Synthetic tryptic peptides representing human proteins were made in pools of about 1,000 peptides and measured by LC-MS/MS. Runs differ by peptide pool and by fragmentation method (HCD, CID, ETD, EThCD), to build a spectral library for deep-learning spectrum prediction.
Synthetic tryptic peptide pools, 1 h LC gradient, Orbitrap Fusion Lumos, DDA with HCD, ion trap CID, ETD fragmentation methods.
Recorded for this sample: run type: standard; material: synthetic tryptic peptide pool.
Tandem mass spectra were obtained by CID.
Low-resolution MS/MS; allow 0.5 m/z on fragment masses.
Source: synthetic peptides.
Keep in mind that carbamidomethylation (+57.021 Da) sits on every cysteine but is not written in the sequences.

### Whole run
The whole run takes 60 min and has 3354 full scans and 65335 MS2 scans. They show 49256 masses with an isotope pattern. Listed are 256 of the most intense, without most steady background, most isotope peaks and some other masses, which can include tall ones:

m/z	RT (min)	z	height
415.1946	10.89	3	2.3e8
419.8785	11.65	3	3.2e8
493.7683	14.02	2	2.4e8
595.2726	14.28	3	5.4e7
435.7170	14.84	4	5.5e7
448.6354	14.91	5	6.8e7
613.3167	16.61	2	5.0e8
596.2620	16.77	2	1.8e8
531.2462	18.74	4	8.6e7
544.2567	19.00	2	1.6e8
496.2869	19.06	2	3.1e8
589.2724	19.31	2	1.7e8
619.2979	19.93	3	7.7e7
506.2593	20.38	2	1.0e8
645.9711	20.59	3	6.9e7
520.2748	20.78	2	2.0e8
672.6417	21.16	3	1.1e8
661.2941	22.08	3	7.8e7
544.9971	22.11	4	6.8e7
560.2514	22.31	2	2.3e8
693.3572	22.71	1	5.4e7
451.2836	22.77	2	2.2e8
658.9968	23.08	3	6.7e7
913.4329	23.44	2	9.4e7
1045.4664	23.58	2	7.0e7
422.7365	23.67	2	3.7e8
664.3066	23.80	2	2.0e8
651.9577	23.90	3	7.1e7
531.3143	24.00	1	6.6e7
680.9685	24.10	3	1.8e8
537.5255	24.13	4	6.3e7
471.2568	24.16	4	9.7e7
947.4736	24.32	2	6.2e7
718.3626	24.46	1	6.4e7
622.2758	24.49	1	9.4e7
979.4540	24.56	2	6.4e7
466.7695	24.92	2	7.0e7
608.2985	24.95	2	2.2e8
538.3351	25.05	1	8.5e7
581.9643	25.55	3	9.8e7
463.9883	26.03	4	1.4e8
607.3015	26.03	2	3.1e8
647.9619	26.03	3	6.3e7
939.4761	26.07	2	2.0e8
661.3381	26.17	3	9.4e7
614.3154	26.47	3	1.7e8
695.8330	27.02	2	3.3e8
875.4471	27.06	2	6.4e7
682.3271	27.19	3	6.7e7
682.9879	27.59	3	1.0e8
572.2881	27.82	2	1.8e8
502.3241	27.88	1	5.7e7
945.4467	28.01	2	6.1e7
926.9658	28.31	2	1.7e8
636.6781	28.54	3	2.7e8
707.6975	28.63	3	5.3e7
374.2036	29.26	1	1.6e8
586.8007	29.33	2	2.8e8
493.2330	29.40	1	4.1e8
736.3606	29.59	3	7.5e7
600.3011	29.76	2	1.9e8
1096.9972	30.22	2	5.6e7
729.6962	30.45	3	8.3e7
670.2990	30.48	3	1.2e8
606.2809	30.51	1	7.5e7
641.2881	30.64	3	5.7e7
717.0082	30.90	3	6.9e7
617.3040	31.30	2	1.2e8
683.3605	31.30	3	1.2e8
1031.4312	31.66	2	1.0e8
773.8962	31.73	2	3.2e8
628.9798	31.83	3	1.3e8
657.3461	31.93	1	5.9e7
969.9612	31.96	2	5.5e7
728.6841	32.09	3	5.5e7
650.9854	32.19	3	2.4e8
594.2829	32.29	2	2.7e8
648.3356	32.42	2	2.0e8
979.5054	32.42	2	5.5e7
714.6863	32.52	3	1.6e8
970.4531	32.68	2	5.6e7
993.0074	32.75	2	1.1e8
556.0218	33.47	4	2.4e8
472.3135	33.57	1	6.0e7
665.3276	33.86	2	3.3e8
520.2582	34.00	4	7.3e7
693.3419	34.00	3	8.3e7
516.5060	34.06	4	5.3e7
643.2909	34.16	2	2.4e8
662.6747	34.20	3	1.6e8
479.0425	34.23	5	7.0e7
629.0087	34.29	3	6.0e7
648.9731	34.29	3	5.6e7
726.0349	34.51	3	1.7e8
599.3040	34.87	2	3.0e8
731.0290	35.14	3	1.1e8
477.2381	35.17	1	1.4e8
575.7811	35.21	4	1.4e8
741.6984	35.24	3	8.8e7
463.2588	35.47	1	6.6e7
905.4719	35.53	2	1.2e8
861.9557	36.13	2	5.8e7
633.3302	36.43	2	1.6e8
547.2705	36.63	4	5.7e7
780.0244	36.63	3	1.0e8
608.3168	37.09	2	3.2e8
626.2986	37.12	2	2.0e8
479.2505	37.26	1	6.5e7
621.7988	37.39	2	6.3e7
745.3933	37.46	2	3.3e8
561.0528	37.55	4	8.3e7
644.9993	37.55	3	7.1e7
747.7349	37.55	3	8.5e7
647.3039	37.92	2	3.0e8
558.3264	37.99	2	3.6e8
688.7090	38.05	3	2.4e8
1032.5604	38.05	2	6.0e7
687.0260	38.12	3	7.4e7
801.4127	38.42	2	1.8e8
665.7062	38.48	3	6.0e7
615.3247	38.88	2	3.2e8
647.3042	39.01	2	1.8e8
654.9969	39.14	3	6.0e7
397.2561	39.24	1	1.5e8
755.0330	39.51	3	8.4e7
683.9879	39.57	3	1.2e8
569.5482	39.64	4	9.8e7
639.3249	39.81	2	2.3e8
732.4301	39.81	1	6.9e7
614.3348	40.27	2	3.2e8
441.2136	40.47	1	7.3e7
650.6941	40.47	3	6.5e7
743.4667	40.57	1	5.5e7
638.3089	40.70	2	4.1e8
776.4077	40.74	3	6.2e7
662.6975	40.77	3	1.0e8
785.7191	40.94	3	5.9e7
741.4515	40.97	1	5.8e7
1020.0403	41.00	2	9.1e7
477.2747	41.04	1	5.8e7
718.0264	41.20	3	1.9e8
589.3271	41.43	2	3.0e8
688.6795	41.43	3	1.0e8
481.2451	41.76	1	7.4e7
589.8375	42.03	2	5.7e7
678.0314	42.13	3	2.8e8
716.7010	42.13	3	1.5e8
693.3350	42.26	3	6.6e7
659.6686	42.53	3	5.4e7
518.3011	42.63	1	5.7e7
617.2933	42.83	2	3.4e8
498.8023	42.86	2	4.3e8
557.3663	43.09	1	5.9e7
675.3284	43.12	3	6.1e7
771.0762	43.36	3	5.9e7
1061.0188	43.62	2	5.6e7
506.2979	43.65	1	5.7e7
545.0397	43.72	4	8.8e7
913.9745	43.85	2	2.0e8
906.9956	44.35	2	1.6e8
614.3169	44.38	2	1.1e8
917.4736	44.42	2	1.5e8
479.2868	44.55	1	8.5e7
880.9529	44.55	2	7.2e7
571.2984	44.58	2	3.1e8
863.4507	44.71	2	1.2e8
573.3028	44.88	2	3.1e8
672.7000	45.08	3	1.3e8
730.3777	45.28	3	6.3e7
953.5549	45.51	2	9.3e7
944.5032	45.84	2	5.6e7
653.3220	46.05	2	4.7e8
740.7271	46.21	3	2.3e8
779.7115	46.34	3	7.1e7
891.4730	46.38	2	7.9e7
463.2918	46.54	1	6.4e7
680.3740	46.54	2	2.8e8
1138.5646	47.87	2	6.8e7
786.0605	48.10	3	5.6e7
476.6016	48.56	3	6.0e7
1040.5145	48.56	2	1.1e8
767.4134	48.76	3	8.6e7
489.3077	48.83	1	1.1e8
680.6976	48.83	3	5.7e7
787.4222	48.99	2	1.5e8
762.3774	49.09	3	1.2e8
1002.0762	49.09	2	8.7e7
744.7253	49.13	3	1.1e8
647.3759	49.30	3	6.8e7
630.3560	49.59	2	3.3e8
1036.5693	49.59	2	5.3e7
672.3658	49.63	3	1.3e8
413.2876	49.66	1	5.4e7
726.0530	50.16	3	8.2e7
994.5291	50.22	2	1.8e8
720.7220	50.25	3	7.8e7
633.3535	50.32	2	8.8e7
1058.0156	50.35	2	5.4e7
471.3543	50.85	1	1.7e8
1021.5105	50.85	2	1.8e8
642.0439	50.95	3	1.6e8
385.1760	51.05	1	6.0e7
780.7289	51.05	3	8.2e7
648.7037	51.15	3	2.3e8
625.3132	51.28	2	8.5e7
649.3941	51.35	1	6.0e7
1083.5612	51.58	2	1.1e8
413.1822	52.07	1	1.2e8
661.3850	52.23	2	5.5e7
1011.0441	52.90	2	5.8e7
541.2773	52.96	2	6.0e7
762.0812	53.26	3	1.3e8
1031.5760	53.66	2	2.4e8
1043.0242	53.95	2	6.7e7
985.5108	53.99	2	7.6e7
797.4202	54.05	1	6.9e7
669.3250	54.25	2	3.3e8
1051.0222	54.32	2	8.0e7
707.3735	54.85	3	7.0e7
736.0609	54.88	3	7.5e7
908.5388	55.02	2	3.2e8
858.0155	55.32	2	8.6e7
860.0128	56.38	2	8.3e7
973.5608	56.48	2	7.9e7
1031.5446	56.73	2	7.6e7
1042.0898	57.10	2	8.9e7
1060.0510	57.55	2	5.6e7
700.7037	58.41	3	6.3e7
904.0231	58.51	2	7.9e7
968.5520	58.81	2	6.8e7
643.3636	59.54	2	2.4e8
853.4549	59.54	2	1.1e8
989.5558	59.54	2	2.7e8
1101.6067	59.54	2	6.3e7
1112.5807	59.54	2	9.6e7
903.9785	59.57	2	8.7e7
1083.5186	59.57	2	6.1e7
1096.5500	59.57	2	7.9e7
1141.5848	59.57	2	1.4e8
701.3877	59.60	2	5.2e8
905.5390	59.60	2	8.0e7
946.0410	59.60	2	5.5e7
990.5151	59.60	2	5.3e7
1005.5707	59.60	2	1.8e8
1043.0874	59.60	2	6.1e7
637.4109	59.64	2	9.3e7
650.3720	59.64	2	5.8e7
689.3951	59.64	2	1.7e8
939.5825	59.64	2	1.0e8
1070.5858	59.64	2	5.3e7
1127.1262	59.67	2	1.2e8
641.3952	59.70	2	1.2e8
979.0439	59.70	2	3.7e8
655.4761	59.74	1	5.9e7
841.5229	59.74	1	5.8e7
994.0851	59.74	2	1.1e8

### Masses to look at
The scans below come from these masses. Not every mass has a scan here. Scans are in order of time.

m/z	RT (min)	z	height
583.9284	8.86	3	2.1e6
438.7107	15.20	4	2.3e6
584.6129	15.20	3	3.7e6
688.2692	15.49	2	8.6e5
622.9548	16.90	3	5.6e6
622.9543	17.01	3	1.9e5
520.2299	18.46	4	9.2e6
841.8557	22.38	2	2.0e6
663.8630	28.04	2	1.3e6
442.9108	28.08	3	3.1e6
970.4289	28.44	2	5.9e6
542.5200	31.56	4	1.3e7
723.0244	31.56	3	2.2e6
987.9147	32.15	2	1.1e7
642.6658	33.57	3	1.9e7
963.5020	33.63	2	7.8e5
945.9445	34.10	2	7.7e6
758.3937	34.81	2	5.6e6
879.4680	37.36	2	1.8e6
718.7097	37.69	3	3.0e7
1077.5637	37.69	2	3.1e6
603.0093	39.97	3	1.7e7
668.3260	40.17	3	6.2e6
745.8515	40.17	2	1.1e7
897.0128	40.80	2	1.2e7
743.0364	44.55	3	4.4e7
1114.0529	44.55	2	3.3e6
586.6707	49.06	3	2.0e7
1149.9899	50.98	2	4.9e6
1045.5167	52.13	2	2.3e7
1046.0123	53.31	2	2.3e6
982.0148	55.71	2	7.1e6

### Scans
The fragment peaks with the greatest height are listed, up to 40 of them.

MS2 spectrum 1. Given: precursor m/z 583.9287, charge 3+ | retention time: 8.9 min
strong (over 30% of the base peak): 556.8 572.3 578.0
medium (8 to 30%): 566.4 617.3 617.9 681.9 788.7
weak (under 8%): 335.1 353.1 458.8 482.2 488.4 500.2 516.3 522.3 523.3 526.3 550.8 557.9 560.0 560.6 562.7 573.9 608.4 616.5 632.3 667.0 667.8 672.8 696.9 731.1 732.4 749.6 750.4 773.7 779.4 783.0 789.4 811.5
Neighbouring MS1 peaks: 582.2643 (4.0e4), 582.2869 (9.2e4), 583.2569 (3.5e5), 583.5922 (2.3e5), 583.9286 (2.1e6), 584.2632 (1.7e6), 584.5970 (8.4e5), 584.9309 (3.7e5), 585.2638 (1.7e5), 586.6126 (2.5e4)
First choice: QGTTESTEHM[Oxidation]GQNVSK (99%)
Identified fragments: y8^2 (458.8), b5-NH3 (500.2), y9^2 (523.3), y10^2 (573.9), parent-H2O^3 (578.0), y11^2 (617.3), y12^2 (681.9), y13^2 (732.4), y14^2 (783.0), y15^2 (811.5)

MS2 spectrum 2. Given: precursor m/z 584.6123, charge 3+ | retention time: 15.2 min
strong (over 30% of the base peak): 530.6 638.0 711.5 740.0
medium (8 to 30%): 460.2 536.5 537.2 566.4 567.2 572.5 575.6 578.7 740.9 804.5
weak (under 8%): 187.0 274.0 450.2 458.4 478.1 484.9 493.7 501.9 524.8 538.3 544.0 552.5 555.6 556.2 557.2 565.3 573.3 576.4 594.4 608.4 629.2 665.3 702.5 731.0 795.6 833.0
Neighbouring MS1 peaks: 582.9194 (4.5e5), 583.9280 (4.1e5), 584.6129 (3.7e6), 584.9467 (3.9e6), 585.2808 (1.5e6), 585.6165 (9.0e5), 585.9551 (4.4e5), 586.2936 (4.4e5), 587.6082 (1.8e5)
First choice: SGEGFSQGSHLQPHQR (99%)
Identified fragments: b3 (274.0), b5-H2O (460.2), b5 (478.1), y8^2 (501.9), y9^2 (530.6), y14^3 (536.5), y4 (537.2), y4 isotope (538.3), b6 (565.3), parent-H2O^3 (578.7), y10^2 (594.4), b12^2 (608.4), y11^2 (638.0), y5 (665.3), y12^2 (711.5), y13^2 (740.0), y14^2 (804.5), y15^2 (833.0)

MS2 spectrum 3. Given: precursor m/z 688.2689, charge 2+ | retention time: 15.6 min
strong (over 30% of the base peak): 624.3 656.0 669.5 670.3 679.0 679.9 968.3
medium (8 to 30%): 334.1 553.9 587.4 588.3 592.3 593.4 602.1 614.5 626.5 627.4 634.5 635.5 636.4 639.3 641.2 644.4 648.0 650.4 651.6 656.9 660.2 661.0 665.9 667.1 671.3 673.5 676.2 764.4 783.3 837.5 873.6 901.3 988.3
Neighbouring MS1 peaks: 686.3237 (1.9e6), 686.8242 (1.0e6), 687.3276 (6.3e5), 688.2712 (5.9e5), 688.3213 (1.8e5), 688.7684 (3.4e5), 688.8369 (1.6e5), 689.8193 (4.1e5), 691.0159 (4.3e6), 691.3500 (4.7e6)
First choice: CDECGKSFAQSS (30%) / CDECGKAFSQSS (5%) / anything else (65%)
Identified fragments (top candidate): parent-H2O^2 (679.0)

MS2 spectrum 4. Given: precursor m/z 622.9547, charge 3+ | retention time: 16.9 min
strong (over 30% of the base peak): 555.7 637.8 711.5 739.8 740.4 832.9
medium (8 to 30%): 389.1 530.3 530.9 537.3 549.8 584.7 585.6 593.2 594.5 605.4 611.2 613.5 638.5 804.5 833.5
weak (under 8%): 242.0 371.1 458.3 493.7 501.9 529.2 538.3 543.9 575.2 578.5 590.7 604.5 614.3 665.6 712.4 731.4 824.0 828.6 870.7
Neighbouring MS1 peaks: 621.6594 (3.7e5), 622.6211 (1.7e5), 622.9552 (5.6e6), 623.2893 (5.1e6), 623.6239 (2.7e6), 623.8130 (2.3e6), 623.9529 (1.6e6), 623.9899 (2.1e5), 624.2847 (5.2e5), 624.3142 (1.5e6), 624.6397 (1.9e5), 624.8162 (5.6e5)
Relative to scan 2, this peptide measures about 115.03 Da heavier. Shared peaks include scan 2's y8^2, y9^2, y10^2, y11^2, y12^2, y13^2, y14^2 and y15^2. Shifted by that mass: scan 2's b3 to 389.1 (b4 here), b5 to 593.2 (b6 here).
First choice: DSGEGFSQGSHLQPHQR (99%)
Identified fragments: b3-H2O (242.0), b4-H2O (371.1), b4 (389.1), y7^2 (458.3), y8^2 (501.9), y9^2 (530.3), y4 (537.3), y4 isotope (538.3), y15^3 (555.7), b6-H2O (575.2), y16^3 (584.7), b6 (593.2), y10^2 (594.5), y11^2 (637.8), y12^2 (711.5), y13^2 (739.8), y14^2 (804.5), y15-H2O^2 (824.0), y15^2 (832.9)

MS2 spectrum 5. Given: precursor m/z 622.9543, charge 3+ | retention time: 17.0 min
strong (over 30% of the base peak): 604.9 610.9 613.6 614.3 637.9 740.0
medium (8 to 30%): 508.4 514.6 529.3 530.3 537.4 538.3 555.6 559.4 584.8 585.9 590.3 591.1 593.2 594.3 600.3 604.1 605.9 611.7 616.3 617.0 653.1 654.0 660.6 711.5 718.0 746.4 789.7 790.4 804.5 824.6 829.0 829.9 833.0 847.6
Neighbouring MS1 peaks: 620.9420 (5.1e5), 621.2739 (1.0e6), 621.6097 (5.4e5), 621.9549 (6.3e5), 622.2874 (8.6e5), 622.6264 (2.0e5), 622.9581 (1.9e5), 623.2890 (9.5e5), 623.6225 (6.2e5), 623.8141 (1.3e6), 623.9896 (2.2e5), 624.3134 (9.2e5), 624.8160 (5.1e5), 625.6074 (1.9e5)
The same precursor as scan 4 and at about the same time. Shared peaks include that scan's y4, y9^2, y10^2, y11^2, y12^2, y13^2, y14^2 and y15^2.
First choice: DSGEGFSQGSHLQPHQR (99%)
Identified fragments: y9^2 (530.3), y4 (537.4), y4 isotope (538.3), b6 (593.2), y10^2 (594.3), y11^2 (637.9), y12^2 (711.5), y13^2 (740.0), y14^2 (804.5), y15^2 (833.0)

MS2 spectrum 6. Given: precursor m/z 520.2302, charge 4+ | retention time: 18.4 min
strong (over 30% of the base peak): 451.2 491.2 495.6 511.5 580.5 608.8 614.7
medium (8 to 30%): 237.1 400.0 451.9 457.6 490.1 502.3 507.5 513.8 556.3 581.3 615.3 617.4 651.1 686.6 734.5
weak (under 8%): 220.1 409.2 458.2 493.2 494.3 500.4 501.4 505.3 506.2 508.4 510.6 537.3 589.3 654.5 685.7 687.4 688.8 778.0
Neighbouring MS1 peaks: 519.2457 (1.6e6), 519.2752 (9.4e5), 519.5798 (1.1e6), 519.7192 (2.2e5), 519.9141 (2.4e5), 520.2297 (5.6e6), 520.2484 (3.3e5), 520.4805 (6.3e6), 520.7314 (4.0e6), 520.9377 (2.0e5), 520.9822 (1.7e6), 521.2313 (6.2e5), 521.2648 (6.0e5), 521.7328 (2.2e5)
First choice: HTGESPHVCGDCGKFFSR (90%)
Identified fragments: y3 (409.2), y7^2 (451.2), y9^2 (537.3), y4 (556.3), b11-H2O^2 (580.5), y10^2 (617.4), b13-H2O^2 (688.8)

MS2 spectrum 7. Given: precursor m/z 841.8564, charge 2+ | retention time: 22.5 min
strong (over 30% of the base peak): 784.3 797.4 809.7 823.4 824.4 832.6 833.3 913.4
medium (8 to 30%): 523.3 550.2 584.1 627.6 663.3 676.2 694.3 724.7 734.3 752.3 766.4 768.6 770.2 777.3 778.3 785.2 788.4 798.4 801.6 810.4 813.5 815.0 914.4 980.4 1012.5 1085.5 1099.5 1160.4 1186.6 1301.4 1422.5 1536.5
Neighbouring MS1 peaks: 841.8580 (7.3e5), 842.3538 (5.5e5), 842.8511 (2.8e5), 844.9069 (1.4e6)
First choice: none found

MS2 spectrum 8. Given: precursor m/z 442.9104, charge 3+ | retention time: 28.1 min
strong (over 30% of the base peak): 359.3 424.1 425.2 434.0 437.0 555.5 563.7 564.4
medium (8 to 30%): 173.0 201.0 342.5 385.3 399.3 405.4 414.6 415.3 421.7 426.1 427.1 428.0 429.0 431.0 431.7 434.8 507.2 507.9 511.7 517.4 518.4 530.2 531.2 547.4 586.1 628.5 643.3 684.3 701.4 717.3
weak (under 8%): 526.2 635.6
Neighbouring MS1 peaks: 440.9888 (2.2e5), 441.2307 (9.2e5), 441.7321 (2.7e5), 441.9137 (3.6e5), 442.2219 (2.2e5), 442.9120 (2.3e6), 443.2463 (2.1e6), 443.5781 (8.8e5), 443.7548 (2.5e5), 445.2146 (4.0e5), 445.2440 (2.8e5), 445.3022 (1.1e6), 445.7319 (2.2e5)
First choice: AELNKQIVHFQ (99%)
Identified fragments: a2 (173.0), b2 (201.0), b7^2 (399.3), y3 (431.0), parent-H2O^3 (437.0), y8^2 (507.2), b9^2 (517.4), y4 (530.2), y4 isotope (531.2), y9^2 (563.7), y10^2 (628.5), y5 (643.3), b6 (684.3)

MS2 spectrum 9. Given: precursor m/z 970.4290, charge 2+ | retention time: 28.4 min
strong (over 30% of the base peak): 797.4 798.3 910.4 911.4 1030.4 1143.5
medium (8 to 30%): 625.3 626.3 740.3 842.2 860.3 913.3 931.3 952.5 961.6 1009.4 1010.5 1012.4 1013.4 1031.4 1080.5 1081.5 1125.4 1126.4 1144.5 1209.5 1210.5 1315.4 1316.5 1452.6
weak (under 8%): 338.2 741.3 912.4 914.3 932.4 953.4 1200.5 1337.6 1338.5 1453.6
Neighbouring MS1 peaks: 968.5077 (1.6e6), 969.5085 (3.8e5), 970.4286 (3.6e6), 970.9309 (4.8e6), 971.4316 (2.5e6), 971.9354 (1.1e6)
First choice: ETQEDQEAVLGDGTEYR (99%)
Identified fragments: y2 (338.2), y5 (625.3), y5 isotope (626.3), y6 (740.3), y6 isotope (741.3), y7 (797.4), y7 isotope (798.3), b7-H2O (842.2), b7 (860.3), y8 (910.4), y8 isotope (911.4), b8-H2O (913.3), b8 (931.3), b8 isotope (932.4), parent-H2O^2 (961.6), y9 (1009.4), y9 isotope (1010.5), b9-H2O (1012.4), b9 (1030.4), b9 isotope (1031.4), y10 (1080.5), y10 isotope (1081.5), b10-H2O (1125.4), b10 (1143.5), b10 isotope (1144.5), b11 (1200.5), y11 (1209.5), y11 isotope (1210.5), b12 (1315.4), b12 isotope (1316.5), y12 (1337.6), y12 isotope (1338.5), y13 (1452.6), y13 isotope (1453.6)

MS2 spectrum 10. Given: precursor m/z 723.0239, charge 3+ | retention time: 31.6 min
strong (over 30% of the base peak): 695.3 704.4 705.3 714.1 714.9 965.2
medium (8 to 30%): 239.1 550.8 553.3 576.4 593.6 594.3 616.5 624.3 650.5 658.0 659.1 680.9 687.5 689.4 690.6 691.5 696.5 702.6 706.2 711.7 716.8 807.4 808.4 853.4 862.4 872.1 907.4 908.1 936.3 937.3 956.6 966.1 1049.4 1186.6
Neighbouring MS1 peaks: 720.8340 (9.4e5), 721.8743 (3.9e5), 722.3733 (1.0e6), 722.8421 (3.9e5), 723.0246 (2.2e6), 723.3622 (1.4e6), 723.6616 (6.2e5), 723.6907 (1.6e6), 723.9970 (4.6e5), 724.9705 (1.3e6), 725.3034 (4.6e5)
First choice: THDAESVLKHLEACSSVQR (99%)
Identified fragments: b2 (239.1), b10-H2O^2 (550.8), y5 (576.4), y10^2 (593.6), b11^2 (616.5), y11^2 (658.0), b12^2 (680.9), y18^3 (689.4), y12-H2O^2 (705.3), y12^2 (714.1), b13^2 (716.8), y7 or y14^2 (807.4), b8 (853.4), y15^2 (872.1), y16^2 (907.4), y8 (936.3), y8 isotope (937.3), y17^2 (965.2), y9 (1049.4), y10 (1186.6)

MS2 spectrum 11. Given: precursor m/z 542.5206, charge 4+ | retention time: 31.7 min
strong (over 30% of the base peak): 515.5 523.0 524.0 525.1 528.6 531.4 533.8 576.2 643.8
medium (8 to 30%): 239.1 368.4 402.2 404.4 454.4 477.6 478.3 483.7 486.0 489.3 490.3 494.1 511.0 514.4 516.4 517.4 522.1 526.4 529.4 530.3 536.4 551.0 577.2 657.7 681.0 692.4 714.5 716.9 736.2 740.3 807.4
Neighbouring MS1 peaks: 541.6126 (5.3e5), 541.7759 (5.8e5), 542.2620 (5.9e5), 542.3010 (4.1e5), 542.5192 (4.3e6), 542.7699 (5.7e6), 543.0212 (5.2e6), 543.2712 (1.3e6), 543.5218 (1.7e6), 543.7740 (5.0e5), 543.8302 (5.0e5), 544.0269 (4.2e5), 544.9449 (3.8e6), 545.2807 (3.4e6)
Same neutral mass as scan 10, at another charge and at about the same time. Shared peaks include scan 10's b2, b12^2, y5 and y12^2.
First choice: THDAESVLKHLEACSSVQR (99%)
Identified fragments: b2 (239.1), y3 (402.2), y7^2 (404.4), y4 (489.3), b14^3 (531.4), y5 (576.2), y5 isotope (577.2), y17^3 (643.8), b12^2 (681.0), y12^2 (714.5), y6 (736.2), b7 (740.3), y7 (807.4)

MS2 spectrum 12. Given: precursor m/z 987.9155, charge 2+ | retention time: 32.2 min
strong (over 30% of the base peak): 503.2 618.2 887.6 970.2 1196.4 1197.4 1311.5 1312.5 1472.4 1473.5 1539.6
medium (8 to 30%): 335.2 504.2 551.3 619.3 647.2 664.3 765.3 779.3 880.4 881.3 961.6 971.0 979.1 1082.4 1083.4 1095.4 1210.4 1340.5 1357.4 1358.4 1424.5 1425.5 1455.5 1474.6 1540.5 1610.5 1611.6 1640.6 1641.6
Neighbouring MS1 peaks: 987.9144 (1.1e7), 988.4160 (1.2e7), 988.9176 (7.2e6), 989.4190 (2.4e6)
First choice: NYADLDSNSDDFDPASTK (80%) / NYADLSDNSDDFDPASTK (10%)
Identified fragments (top candidate): y3 (335.2), y5 (503.2), y5 isotope (504.2), y6 (618.2), y6 isotope (619.3), a6 (664.3), y7 (765.3), b7 (779.3), y8 (880.4), y8 isotope (881.3), parent-H2O^2 (979.1), y10 (1082.4), y10 isotope (1083.4), b10 (1095.4), y11 (1196.4), y11 isotope (1197.4), b11 (1210.4), b12-NH3 (1340.5), b12 (1357.4), b12 isotope (1358.4), b13-NH3 (1455.5), b13 (1472.4), b13 isotope (1473.5), b15 (1640.6), b15 isotope (1641.6)

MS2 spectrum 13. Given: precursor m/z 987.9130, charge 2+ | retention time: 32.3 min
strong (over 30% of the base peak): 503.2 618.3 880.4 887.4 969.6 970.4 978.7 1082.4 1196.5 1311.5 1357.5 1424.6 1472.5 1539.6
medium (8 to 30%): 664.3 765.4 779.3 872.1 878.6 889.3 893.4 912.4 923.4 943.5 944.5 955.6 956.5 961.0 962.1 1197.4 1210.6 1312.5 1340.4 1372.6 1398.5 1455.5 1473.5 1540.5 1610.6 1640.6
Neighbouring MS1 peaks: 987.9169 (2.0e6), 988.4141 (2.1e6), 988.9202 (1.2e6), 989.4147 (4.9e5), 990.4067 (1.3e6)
First choice: NYADLDSNSDDFDPASTK (85%) / anything else (15%)
Identified fragments: y5 (503.2), y6 (618.3), a6 (664.3), y7 (765.4), b7 (779.3), y8 (880.4), b8 (893.4), parent-H2O^2 (978.7), y10 (1082.4), y11 (1196.5), y11 isotope (1197.4), b12-NH3 (1340.4), b12 (1357.5), y13 (1398.5), b13-NH3 (1455.5), b13 (1472.5), b13 isotope (1473.5), b15 (1640.6)

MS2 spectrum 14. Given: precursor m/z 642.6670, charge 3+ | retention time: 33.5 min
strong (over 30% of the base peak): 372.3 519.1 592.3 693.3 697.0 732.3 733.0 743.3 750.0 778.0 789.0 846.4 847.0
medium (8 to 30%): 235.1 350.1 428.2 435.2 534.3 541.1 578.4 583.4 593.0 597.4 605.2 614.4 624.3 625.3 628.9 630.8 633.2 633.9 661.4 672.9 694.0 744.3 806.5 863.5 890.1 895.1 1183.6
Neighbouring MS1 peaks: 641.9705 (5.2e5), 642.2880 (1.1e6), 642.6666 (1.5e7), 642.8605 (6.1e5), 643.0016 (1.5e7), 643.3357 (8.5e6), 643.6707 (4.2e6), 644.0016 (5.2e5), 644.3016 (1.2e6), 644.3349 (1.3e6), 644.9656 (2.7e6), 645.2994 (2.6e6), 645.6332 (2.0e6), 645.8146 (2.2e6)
First choice: FSDLAAQLHVTPGSAQQR (99%)
Identified fragments: b2 (235.1), b3 (350.1), y7^2 (372.3), b5 (534.3), y10^2 (541.1), b11-H2O^2 (583.4), b11^2 (592.3), y11^2 (597.4), b6 (605.2), y12^2 (661.4), y13^2 (697.0), y14^2 (732.3), y7 (743.3), y7 isotope (744.3), y15^2 (789.0), b8 or y16^2 (846.4), y17^2 (890.1), b11 (1183.6)

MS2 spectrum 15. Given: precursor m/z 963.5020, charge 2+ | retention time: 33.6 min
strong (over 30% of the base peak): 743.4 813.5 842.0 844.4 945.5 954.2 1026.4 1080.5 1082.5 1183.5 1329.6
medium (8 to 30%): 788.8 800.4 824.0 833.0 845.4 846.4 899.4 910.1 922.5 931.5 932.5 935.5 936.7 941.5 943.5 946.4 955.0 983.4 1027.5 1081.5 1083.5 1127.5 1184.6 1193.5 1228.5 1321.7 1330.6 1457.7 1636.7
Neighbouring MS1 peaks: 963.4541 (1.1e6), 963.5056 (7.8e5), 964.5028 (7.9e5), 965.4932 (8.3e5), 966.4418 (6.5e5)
First choice: FSDLAAQLHVTPGSAQQR (90%)
Identified fragments: y7 (743.4), y8 (844.4), y8 isotope (845.4), b8 (846.4), y9 (943.5), parent-H2O^2 (954.2), b9 (983.4), y10 (1080.5), y10 isotope (1081.5), b10 (1082.5), b10 isotope (1083.5), b11 (1183.5), b11 isotope (1184.6), y11 (1193.5), y12 (1321.7)

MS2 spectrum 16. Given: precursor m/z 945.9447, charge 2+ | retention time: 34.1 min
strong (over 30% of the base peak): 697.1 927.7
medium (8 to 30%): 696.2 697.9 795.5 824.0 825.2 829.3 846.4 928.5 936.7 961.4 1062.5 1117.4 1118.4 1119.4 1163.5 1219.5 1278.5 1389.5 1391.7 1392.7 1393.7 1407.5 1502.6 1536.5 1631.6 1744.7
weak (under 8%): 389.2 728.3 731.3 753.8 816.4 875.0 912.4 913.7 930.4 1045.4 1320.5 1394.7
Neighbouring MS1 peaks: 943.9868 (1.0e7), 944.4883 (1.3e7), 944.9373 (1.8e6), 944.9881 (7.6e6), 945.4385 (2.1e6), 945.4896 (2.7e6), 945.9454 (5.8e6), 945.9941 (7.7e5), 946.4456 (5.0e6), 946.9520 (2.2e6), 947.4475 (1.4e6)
First choice: AAVLEEDTTDDDNLELK (99%)
Identified fragments: y3 (389.2), b7 (728.3), y6 (731.3), y14-H2O^2 (816.4), y14^2 (825.2), b8 (829.3), y7 (846.4), y15^2 (875.0), b9-H2O (912.4), b9 (930.4), parent-H2O^2 (936.7), y8 (961.4), y9 (1062.5), y10 (1163.5), y11 (1278.5), b13 (1389.5), y12 (1407.5), b14 (1502.6), y13 (1536.5), b15 (1631.6), b16 (1744.7)

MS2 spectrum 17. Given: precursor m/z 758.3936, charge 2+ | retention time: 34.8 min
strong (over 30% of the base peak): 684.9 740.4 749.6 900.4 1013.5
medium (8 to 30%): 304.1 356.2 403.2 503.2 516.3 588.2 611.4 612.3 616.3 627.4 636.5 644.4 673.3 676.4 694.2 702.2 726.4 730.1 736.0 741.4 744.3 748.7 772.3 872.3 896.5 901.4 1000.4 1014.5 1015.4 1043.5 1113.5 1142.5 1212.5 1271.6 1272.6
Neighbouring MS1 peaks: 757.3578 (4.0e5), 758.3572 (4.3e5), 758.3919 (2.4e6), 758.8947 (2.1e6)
First choice: FPEEIQQQIVRE (99%)
Identified fragments: y2 (304.1), b3-H2O (356.2), y3 (403.2), b4 (503.2), y4 (516.3), a5 (588.2), b5 (616.3), y5-NH3 or y10-H2O^2 (627.4), y10^2 (636.5), y5 (644.4), y11^2 or b11^2 (684.9), b6-H2O (726.4), b6 (744.3), parent-H2O^2 (749.6), y6 (772.3), b7 (872.3), y7 (900.4), y7 isotope (901.4), b8 (1000.4), y8 (1013.5), y8 isotope (1014.5), b9 (1113.5), y9 (1142.5), b10 (1212.5), y10 (1271.6), y10 isotope (1272.6)

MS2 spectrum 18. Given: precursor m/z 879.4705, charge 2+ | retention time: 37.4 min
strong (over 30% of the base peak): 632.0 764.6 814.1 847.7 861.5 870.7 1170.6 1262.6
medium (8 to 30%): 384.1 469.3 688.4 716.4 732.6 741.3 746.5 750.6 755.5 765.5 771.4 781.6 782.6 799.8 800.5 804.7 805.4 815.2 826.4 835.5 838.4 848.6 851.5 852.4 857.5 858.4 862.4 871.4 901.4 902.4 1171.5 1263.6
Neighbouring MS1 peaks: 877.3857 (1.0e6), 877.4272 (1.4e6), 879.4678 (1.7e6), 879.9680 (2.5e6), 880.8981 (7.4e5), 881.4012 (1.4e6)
First choice: VPVAKM[Oxidation]VCGPSGSQLVL (90%)
Identified fragments: b7 (741.3), b15^2 (764.6), y15^2 (781.6), y8 (800.5), b16^2 (814.1), y9 (857.5), y9 isotope (858.4), parent-H2O^2 (870.7), b8 (901.4)

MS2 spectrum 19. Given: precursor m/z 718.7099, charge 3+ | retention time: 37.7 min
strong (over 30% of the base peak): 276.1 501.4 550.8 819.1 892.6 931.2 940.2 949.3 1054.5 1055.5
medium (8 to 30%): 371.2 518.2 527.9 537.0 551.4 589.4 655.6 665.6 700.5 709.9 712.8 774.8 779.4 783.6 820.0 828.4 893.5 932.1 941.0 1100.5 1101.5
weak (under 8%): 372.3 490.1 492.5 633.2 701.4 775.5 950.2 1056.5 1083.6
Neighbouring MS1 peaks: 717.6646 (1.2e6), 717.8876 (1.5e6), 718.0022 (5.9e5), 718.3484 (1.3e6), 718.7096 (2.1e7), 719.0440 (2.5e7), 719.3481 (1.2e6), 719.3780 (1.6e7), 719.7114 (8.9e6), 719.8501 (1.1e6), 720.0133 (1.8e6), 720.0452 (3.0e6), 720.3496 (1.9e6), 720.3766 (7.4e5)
First choice: CPLFAQQRVPEGGPLLDTR (99%)
Identified fragments: y2 (276.1), b3 (371.2), b3 isotope (372.3), a4 (490.1), b8^2 (501.4), b4 (518.2), y10^2 (527.9), b9^2 (550.8), b5 or y16-H2O^3 (589.4), y17^3 (633.2), y12^2 (655.6), y18^3 (665.6), parent-H2O^3 (712.8), y14^2 (783.6), y15^2 (819.1), y8 (828.4), y16^2 (892.6), b17^2 (940.2), y17^2 (949.3), y10 (1054.5), y10 isotope (1055.5), b9-NH3 (1083.6), b9 (1100.5), b9 isotope (1101.5)

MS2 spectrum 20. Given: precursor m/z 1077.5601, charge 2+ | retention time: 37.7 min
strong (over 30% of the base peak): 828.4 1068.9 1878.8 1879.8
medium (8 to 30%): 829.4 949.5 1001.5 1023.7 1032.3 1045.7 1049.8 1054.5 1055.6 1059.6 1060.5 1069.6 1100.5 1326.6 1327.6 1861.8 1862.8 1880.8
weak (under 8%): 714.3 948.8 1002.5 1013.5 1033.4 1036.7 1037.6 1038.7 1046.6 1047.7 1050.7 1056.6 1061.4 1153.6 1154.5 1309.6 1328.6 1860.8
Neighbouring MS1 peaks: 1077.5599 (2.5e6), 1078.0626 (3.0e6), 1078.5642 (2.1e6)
Same neutral mass as scan 19, at another charge and at about the same time. The peaks in common include scan 19's b9, y8, y10 and y17^2.
First choice: CPLFAQQRVPEGGPLLDTR (90%)
Identified fragments: y6 (714.3), y8 (828.4), y8 isotope (829.4), y17^2 (949.5), b8 (1001.5), b8 isotope (1002.5), y10 (1054.5), y10 isotope (1055.6), parent-H2O^2 (1068.9), b9 (1100.5), y11 (1153.6), y11 isotope (1154.5), b11 (1326.6), b11 isotope (1327.6), b17-H2O (1860.8), b17-NH3 (1861.8), b17-NH3 isotope (1862.8), b17 (1878.8)

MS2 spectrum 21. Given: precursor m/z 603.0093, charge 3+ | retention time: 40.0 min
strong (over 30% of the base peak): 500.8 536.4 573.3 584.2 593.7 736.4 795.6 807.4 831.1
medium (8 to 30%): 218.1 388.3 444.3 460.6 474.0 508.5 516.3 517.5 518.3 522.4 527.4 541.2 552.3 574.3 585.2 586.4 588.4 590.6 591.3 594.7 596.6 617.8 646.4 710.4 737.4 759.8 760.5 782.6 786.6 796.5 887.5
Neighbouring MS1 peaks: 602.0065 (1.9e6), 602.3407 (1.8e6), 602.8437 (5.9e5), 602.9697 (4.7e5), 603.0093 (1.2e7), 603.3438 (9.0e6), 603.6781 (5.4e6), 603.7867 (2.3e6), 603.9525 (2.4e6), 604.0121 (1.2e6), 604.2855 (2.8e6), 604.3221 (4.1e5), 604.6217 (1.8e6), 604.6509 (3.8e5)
First choice: KWASSTILLAYGQVAAK (99%)
Identified fragments: y2 (218.1), y4 (388.3), b8^2 (444.3), y9^2 (460.6), b9^2 (500.8), y5 (516.3), y10^2 (517.5), b10-H2O^2 (527.4), b10^2 (536.4), y6 (573.3), y6 isotope (574.3), b11^2 (617.8), b12^2 (646.4), b13^2 (710.4), y7 (736.4), y7 isotope (737.4), b14^2 (759.8), b15-H2O^2 (786.6), b15^2 (795.6), y8 (807.4), b16^2 (831.1), b8 (887.5)

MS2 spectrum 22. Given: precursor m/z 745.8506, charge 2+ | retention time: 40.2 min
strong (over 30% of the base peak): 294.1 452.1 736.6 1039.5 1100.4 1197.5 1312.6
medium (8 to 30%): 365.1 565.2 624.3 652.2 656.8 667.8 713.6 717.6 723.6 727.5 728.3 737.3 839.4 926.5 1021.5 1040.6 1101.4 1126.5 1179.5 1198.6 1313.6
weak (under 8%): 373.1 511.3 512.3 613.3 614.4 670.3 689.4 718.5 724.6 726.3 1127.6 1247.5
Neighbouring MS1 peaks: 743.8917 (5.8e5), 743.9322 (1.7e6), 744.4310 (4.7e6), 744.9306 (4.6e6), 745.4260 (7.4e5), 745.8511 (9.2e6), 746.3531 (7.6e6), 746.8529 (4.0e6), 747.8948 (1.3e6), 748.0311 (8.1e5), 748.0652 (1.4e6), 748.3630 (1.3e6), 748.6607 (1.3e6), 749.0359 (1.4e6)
First choice: GVSFPTHLSISADC (99%)
Identified fragments: y2 (294.1), y3 (365.1), b4-H2O (373.1), y4 (452.1), b10-H2O^2 (511.3), y5 (565.2), y11^2 (624.3), y6 (652.2), b13^2 (656.8), y12^2 (667.8), y13^2 (717.6), b7 (726.3), parent-H2O^2 (736.6), b8 (839.4), b9 (926.5), b10-H2O (1021.5), b10 (1039.5), b10 isotope (1040.6), y10 (1100.4), y10 isotope (1101.4), b11 (1126.5), b11 isotope (1127.6), b12-H2O (1179.5), b12 (1197.5), b12 isotope (1198.6), y11 (1247.5), b13 (1312.6), b13 isotope (1313.6)

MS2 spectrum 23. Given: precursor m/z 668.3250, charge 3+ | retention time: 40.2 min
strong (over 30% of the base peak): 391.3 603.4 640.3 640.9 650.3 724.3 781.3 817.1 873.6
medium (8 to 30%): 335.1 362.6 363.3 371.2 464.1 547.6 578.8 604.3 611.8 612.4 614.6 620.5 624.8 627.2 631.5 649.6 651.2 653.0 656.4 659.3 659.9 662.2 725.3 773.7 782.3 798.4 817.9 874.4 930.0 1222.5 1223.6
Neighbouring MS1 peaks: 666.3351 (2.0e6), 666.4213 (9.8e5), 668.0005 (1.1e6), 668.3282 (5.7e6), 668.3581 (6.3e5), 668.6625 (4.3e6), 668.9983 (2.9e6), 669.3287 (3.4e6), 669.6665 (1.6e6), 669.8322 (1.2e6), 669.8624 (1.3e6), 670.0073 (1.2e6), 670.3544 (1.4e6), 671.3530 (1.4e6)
First choice: none found

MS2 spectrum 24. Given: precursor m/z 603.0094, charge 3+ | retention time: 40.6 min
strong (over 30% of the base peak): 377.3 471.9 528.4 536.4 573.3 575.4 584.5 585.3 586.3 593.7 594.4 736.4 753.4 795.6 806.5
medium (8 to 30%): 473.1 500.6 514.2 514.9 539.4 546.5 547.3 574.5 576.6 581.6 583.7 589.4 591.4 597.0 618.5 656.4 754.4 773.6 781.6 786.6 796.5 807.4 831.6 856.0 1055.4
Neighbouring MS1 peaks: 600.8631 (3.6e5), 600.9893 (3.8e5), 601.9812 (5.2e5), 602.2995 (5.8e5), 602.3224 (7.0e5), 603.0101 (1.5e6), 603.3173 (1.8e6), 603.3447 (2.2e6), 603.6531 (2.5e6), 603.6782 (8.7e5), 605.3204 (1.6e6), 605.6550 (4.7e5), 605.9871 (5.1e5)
The same precursor as scan 21. The peaks in common include that scan's b9^2, b10^2, b15^2, y6 and y7.
First choice: KWASSTILLAYGQVAAK (75%) / anything else (25%)
Identified fragments: b4 (473.1), b9^2 (500.6), b10^2 (536.4), y6 (573.3), parent-H2O^3 (597.0), y7 (736.4), b15-H2O^2 (786.6), b15^2 (795.6)

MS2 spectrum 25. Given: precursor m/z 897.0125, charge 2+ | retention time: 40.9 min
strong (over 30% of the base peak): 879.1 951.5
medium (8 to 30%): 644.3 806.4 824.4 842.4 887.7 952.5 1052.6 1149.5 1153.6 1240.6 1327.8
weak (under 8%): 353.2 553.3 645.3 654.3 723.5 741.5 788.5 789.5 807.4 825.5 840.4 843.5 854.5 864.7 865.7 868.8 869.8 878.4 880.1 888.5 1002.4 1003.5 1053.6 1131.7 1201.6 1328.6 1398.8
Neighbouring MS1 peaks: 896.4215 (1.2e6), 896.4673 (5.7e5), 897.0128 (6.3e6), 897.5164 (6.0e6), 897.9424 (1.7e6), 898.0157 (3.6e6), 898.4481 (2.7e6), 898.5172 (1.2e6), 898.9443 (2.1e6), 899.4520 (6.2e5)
First choice: LPLAASSTTPPLPSSVVR (99%)
Identified fragments: b6 (553.3), y6 (644.3), y6 isotope (645.3), b8-H2O (723.5), b8 (741.5), b9-H2O (824.4), b9-H2O isotope (825.5), y17^2 (840.4), b9 (842.4), b9 isotope (843.5), y8 (854.5), parent-H2O^2 (887.7), y9 (951.5), y9 isotope (952.5), y10 (1052.6), y10 isotope (1053.6), b12-H2O (1131.7), b12 (1149.5), y11 (1153.6), y12 (1240.6), y13 (1327.8), y13 isotope (1328.6), y14 (1398.8)

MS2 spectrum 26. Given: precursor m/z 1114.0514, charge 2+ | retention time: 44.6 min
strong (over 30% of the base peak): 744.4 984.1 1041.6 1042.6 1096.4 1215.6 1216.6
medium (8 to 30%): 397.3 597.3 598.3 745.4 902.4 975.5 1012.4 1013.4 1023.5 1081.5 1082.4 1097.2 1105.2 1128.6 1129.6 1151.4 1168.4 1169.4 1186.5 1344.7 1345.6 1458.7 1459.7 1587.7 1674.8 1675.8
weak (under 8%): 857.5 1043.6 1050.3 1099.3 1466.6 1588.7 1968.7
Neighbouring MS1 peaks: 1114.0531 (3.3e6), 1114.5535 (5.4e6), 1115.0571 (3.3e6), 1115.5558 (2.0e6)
First choice: IFYESENESSPSIFSIHLK (99%)
Identified fragments: y3 (397.3), y5 (597.3), y6 (744.4), y6 isotope (745.4), y7 (857.5), y16^2 (902.4), y17^2 (984.1), b8 (1012.4), b8 isotope (1013.4), y9-H2O (1023.5), y9 (1041.6), y9 isotope (1042.6), b9-H2O (1081.5), b9-NH3 (1082.4), b9 (1099.3), parent-H2O^2 (1105.2), y10 (1128.6), y10 isotope (1129.6), b10-H2O (1168.4), b10 (1186.5), y11 (1215.6), y11 isotope (1216.6), y12 (1344.7), y12 isotope (1345.6), y13 (1458.7), y13 isotope (1459.7), b13-NH3 (1466.6), y14 (1587.7), y14 isotope (1588.7), y15 (1674.8), y15 isotope (1675.8)

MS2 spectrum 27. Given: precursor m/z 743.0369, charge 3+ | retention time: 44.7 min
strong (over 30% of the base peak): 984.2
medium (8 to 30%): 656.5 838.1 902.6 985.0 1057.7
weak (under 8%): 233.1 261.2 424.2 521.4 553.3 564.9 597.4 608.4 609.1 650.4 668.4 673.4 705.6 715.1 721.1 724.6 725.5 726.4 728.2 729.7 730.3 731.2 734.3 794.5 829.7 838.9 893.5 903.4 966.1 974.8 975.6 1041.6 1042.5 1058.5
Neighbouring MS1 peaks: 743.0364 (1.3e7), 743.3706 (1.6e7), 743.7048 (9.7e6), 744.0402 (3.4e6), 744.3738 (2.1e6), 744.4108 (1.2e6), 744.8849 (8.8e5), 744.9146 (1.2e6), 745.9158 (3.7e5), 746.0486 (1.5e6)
Same neutral mass as scan 26, at another charge and at about the same time. Shared peaks include that scan's y9, y16^2 and y17^2.
First choice: IFYESENESSPSIFSIHLK (99%)
Identified fragments: a2 (233.1), b2 (261.2), b3 (424.2), y9^2 (521.4), b4 (553.3), y11^2 (608.4), y17^3 (656.5), y14^2 (794.5), y15^2 (838.1), y16-H2O^2 (893.5), y16^2 (902.6), y17^2 (984.2), y9 (1041.6), y9 isotope (1042.5), y18^2 (1057.7)

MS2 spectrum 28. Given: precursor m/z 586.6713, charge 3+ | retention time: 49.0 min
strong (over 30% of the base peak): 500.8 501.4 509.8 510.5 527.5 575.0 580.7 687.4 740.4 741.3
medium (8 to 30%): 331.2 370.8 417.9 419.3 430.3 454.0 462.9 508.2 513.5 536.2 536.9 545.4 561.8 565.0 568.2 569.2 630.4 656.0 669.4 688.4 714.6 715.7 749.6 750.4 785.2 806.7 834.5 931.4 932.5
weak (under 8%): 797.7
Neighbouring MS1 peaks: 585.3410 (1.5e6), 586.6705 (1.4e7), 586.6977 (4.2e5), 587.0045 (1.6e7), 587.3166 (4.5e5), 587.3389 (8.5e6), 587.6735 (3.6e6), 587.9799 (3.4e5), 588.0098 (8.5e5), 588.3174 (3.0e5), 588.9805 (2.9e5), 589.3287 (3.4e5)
First choice: FAHLSLAPSFGSLVALK (99%)
Identified fragments: y3 (331.2), b7^2 (370.8), y8^2 (417.9), b8^2 (419.3), y4 (430.3), b9-H2O^2 (454.0), b9^2 (462.9), y10^2 (509.8), b10-H2O^2 (527.5), b10^2 (536.2), y11^2 (545.4), b11^2 (565.0), parent-H2O^3 (580.7), y6 (630.4), b13-H2O^2 (656.0), b6 (669.4), y7 (687.4), y7 isotope (688.4), b14^2 (714.6), b7 (740.4), b7 isotope (741.3), b16^2 (806.7), y8 (834.5)

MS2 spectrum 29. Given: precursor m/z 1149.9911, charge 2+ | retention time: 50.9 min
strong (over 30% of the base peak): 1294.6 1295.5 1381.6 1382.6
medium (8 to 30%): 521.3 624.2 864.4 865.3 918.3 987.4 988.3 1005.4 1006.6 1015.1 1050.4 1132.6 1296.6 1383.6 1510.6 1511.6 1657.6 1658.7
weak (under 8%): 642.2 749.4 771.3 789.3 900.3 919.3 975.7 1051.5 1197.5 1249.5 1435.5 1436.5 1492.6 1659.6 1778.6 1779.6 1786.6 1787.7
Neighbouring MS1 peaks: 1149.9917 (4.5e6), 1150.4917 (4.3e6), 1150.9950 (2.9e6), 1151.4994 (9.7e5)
First choice: EGYYEFESPFWDDISESAK (99%)
Identified fragments: y5 (521.3), b5-H2O (624.2), b5 (642.2), y7 (749.4), b6-H2O (771.3), b6 (789.3), y8 (864.4), y8 isotope (865.3), b7-H2O (900.3), b7 (918.3), b7 isotope (919.3), b8-H2O (987.4), b8-H2O isotope (988.3), b8 (1005.4), y9 (1050.4), y9 isotope (1051.5), y10 (1197.5), b10 (1249.5), y11 (1294.6), y11 isotope (1295.5), y12 (1381.6), y12 isotope (1382.6), b11 (1435.5), b11 isotope (1436.5), y13-H2O (1492.6), y13 (1510.6), y13 isotope (1511.6), y14 (1657.6), y14 isotope (1658.7), b14 (1778.6), b14 isotope (1779.6), y15 (1786.6), y15 isotope (1787.7)

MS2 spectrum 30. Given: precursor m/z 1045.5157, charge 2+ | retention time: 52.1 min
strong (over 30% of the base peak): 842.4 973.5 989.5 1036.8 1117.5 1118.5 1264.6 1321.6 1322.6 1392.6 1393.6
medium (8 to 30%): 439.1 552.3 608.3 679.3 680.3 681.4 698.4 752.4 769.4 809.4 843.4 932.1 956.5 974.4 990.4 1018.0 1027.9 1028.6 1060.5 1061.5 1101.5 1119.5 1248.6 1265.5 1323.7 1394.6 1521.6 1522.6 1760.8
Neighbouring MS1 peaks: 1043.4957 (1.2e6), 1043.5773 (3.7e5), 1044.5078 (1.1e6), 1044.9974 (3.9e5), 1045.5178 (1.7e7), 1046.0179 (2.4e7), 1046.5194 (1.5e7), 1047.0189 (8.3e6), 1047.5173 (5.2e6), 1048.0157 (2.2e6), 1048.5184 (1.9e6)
First choice: QVLDLEAGFGAFYANYSPK (99%)
Identified fragments: b4-NH3 (439.1), b5-NH3 (552.3), y5 (608.3), y6 (679.3), b6 (698.4), b7-NH3 (752.4), b7 (769.4), b8-NH3 (809.4), y7 (842.4), y7 isotope (843.4), y17^2 (932.1), b9-NH3 (956.5), b9 (973.5), b9 isotope (974.4), y8 (989.5), y8 isotope (990.4), parent-H2O^2 (1036.8), y9 (1060.5), y9 isotope (1061.5), b11 (1101.5), y10 (1117.5), y10 isotope (1118.5), b12 (1248.6), y11 (1264.6), y11 isotope (1265.5), y12 (1321.6), y12 isotope (1322.6), y13 (1392.6), y13 isotope (1393.6), y14 (1521.6), y14 isotope (1522.6)

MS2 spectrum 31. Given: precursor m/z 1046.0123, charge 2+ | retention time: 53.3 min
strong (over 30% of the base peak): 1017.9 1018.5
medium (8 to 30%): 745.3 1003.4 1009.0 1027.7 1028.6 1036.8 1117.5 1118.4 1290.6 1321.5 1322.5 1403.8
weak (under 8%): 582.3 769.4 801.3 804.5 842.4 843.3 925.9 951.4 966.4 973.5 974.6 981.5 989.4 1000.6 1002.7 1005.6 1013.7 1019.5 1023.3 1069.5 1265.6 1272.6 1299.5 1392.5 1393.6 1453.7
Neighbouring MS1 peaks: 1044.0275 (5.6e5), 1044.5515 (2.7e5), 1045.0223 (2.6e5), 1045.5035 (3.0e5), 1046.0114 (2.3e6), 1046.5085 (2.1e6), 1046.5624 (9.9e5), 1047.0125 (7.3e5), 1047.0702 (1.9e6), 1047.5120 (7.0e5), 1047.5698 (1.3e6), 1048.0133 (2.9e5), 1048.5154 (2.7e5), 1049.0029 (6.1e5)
First choice: QVLDLEAGFGAFYANYSPK at M+1 (75%) / QVLDLEAGFGAFYAN[Deamidated]YSPK (5%) / anything else (20%)
Identified fragments (top candidate): b7 (769.4), y7 (842.4), b9 (973.5), y18^2 (981.5), y8 (989.4), parent-H2O^2 (1036.8), y10 (1117.5), y10 isotope (1118.4), y12 (1321.5), y13 (1392.5)

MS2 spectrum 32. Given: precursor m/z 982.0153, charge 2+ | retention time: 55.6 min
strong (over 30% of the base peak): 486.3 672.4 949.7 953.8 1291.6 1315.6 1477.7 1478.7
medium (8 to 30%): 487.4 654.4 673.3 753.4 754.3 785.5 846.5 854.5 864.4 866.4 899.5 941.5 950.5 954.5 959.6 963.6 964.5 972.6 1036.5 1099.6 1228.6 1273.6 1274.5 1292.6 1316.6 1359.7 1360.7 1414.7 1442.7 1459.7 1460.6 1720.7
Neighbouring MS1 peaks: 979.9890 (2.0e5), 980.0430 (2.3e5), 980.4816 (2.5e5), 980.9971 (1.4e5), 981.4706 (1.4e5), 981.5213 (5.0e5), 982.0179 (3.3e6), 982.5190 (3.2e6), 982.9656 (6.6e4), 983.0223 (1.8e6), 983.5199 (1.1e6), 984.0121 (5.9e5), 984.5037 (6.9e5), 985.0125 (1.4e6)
First choice: FSSQVVSELSNIWPELK (99%)
Identified fragments: y4 (486.3), y4 isotope (487.4), y5-H2O (654.4), y5 (672.4), y5 isotope (673.3), y6 (785.5), b8 (864.4), y7 (899.5), a10 (1036.5), y9 (1099.6), y10 (1228.6), b12-H2O (1273.6), b12-NH3 (1274.5), b12 (1291.6), b12 isotope (1292.6), y11 (1315.6), y11 isotope (1316.6), y12 (1414.7), b13-H2O (1459.7), b13-NH3 (1460.6), b13 (1477.7), b13 isotope (1478.7)

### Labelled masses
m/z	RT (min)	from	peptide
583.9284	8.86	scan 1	QGTTESTEHM[Oxidation]GQNVSK
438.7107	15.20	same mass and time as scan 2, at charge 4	SGEGFSQGSHLQPHQR
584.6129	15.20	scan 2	SGEGFSQGSHLQPHQR
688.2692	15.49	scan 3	CDECGKSFAQSS (only a guess)
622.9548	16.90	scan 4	DSGEGFSQGSHLQPHQR
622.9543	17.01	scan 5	DSGEGFSQGSHLQPHQR
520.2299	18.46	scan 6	HTGESPHVCGDCGKFFSR
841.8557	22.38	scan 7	not assigned
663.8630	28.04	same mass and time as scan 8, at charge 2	AELNKQIVHFQ
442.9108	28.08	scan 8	AELNKQIVHFQ
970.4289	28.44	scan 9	ETQEDQEAVLGDGTEYR
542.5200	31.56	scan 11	THDAESVLKHLEACSSVQR
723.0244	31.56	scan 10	THDAESVLKHLEACSSVQR
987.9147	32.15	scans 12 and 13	NYADLDSNSDDFDPASTK
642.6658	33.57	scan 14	FSDLAAQLHVTPGSAQQR
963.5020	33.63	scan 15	FSDLAAQLHVTPGSAQQR
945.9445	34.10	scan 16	AAVLEEDTTDDDNLELK
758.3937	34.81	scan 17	FPEEIQQQIVRE
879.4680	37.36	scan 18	VPVAKM[Oxidation]VCGPSGSQLVL
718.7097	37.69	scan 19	CPLFAQQRVPEGGPLLDTR
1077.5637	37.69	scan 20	CPLFAQQRVPEGGPLLDTR
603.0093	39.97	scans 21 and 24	KWASSTILLAYGQVAAK
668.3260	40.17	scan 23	not assigned
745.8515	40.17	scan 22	GVSFPTHLSISADC
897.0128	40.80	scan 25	LPLAASSTTPPLPSSVVR
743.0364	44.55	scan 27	IFYESENESSPSIFSIHLK
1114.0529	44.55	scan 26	IFYESENESSPSIFSIHLK
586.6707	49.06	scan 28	FAHLSLAPSFGSLVALK
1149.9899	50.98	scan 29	EGYYEFESPFWDDISESAK
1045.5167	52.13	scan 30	QVLDLEAGFGAFYANYSPK
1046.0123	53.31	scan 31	QVLDLEAGFGAFYANYSPK at M+1 (uncertain)
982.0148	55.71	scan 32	FSSQVVSELSNIWPELK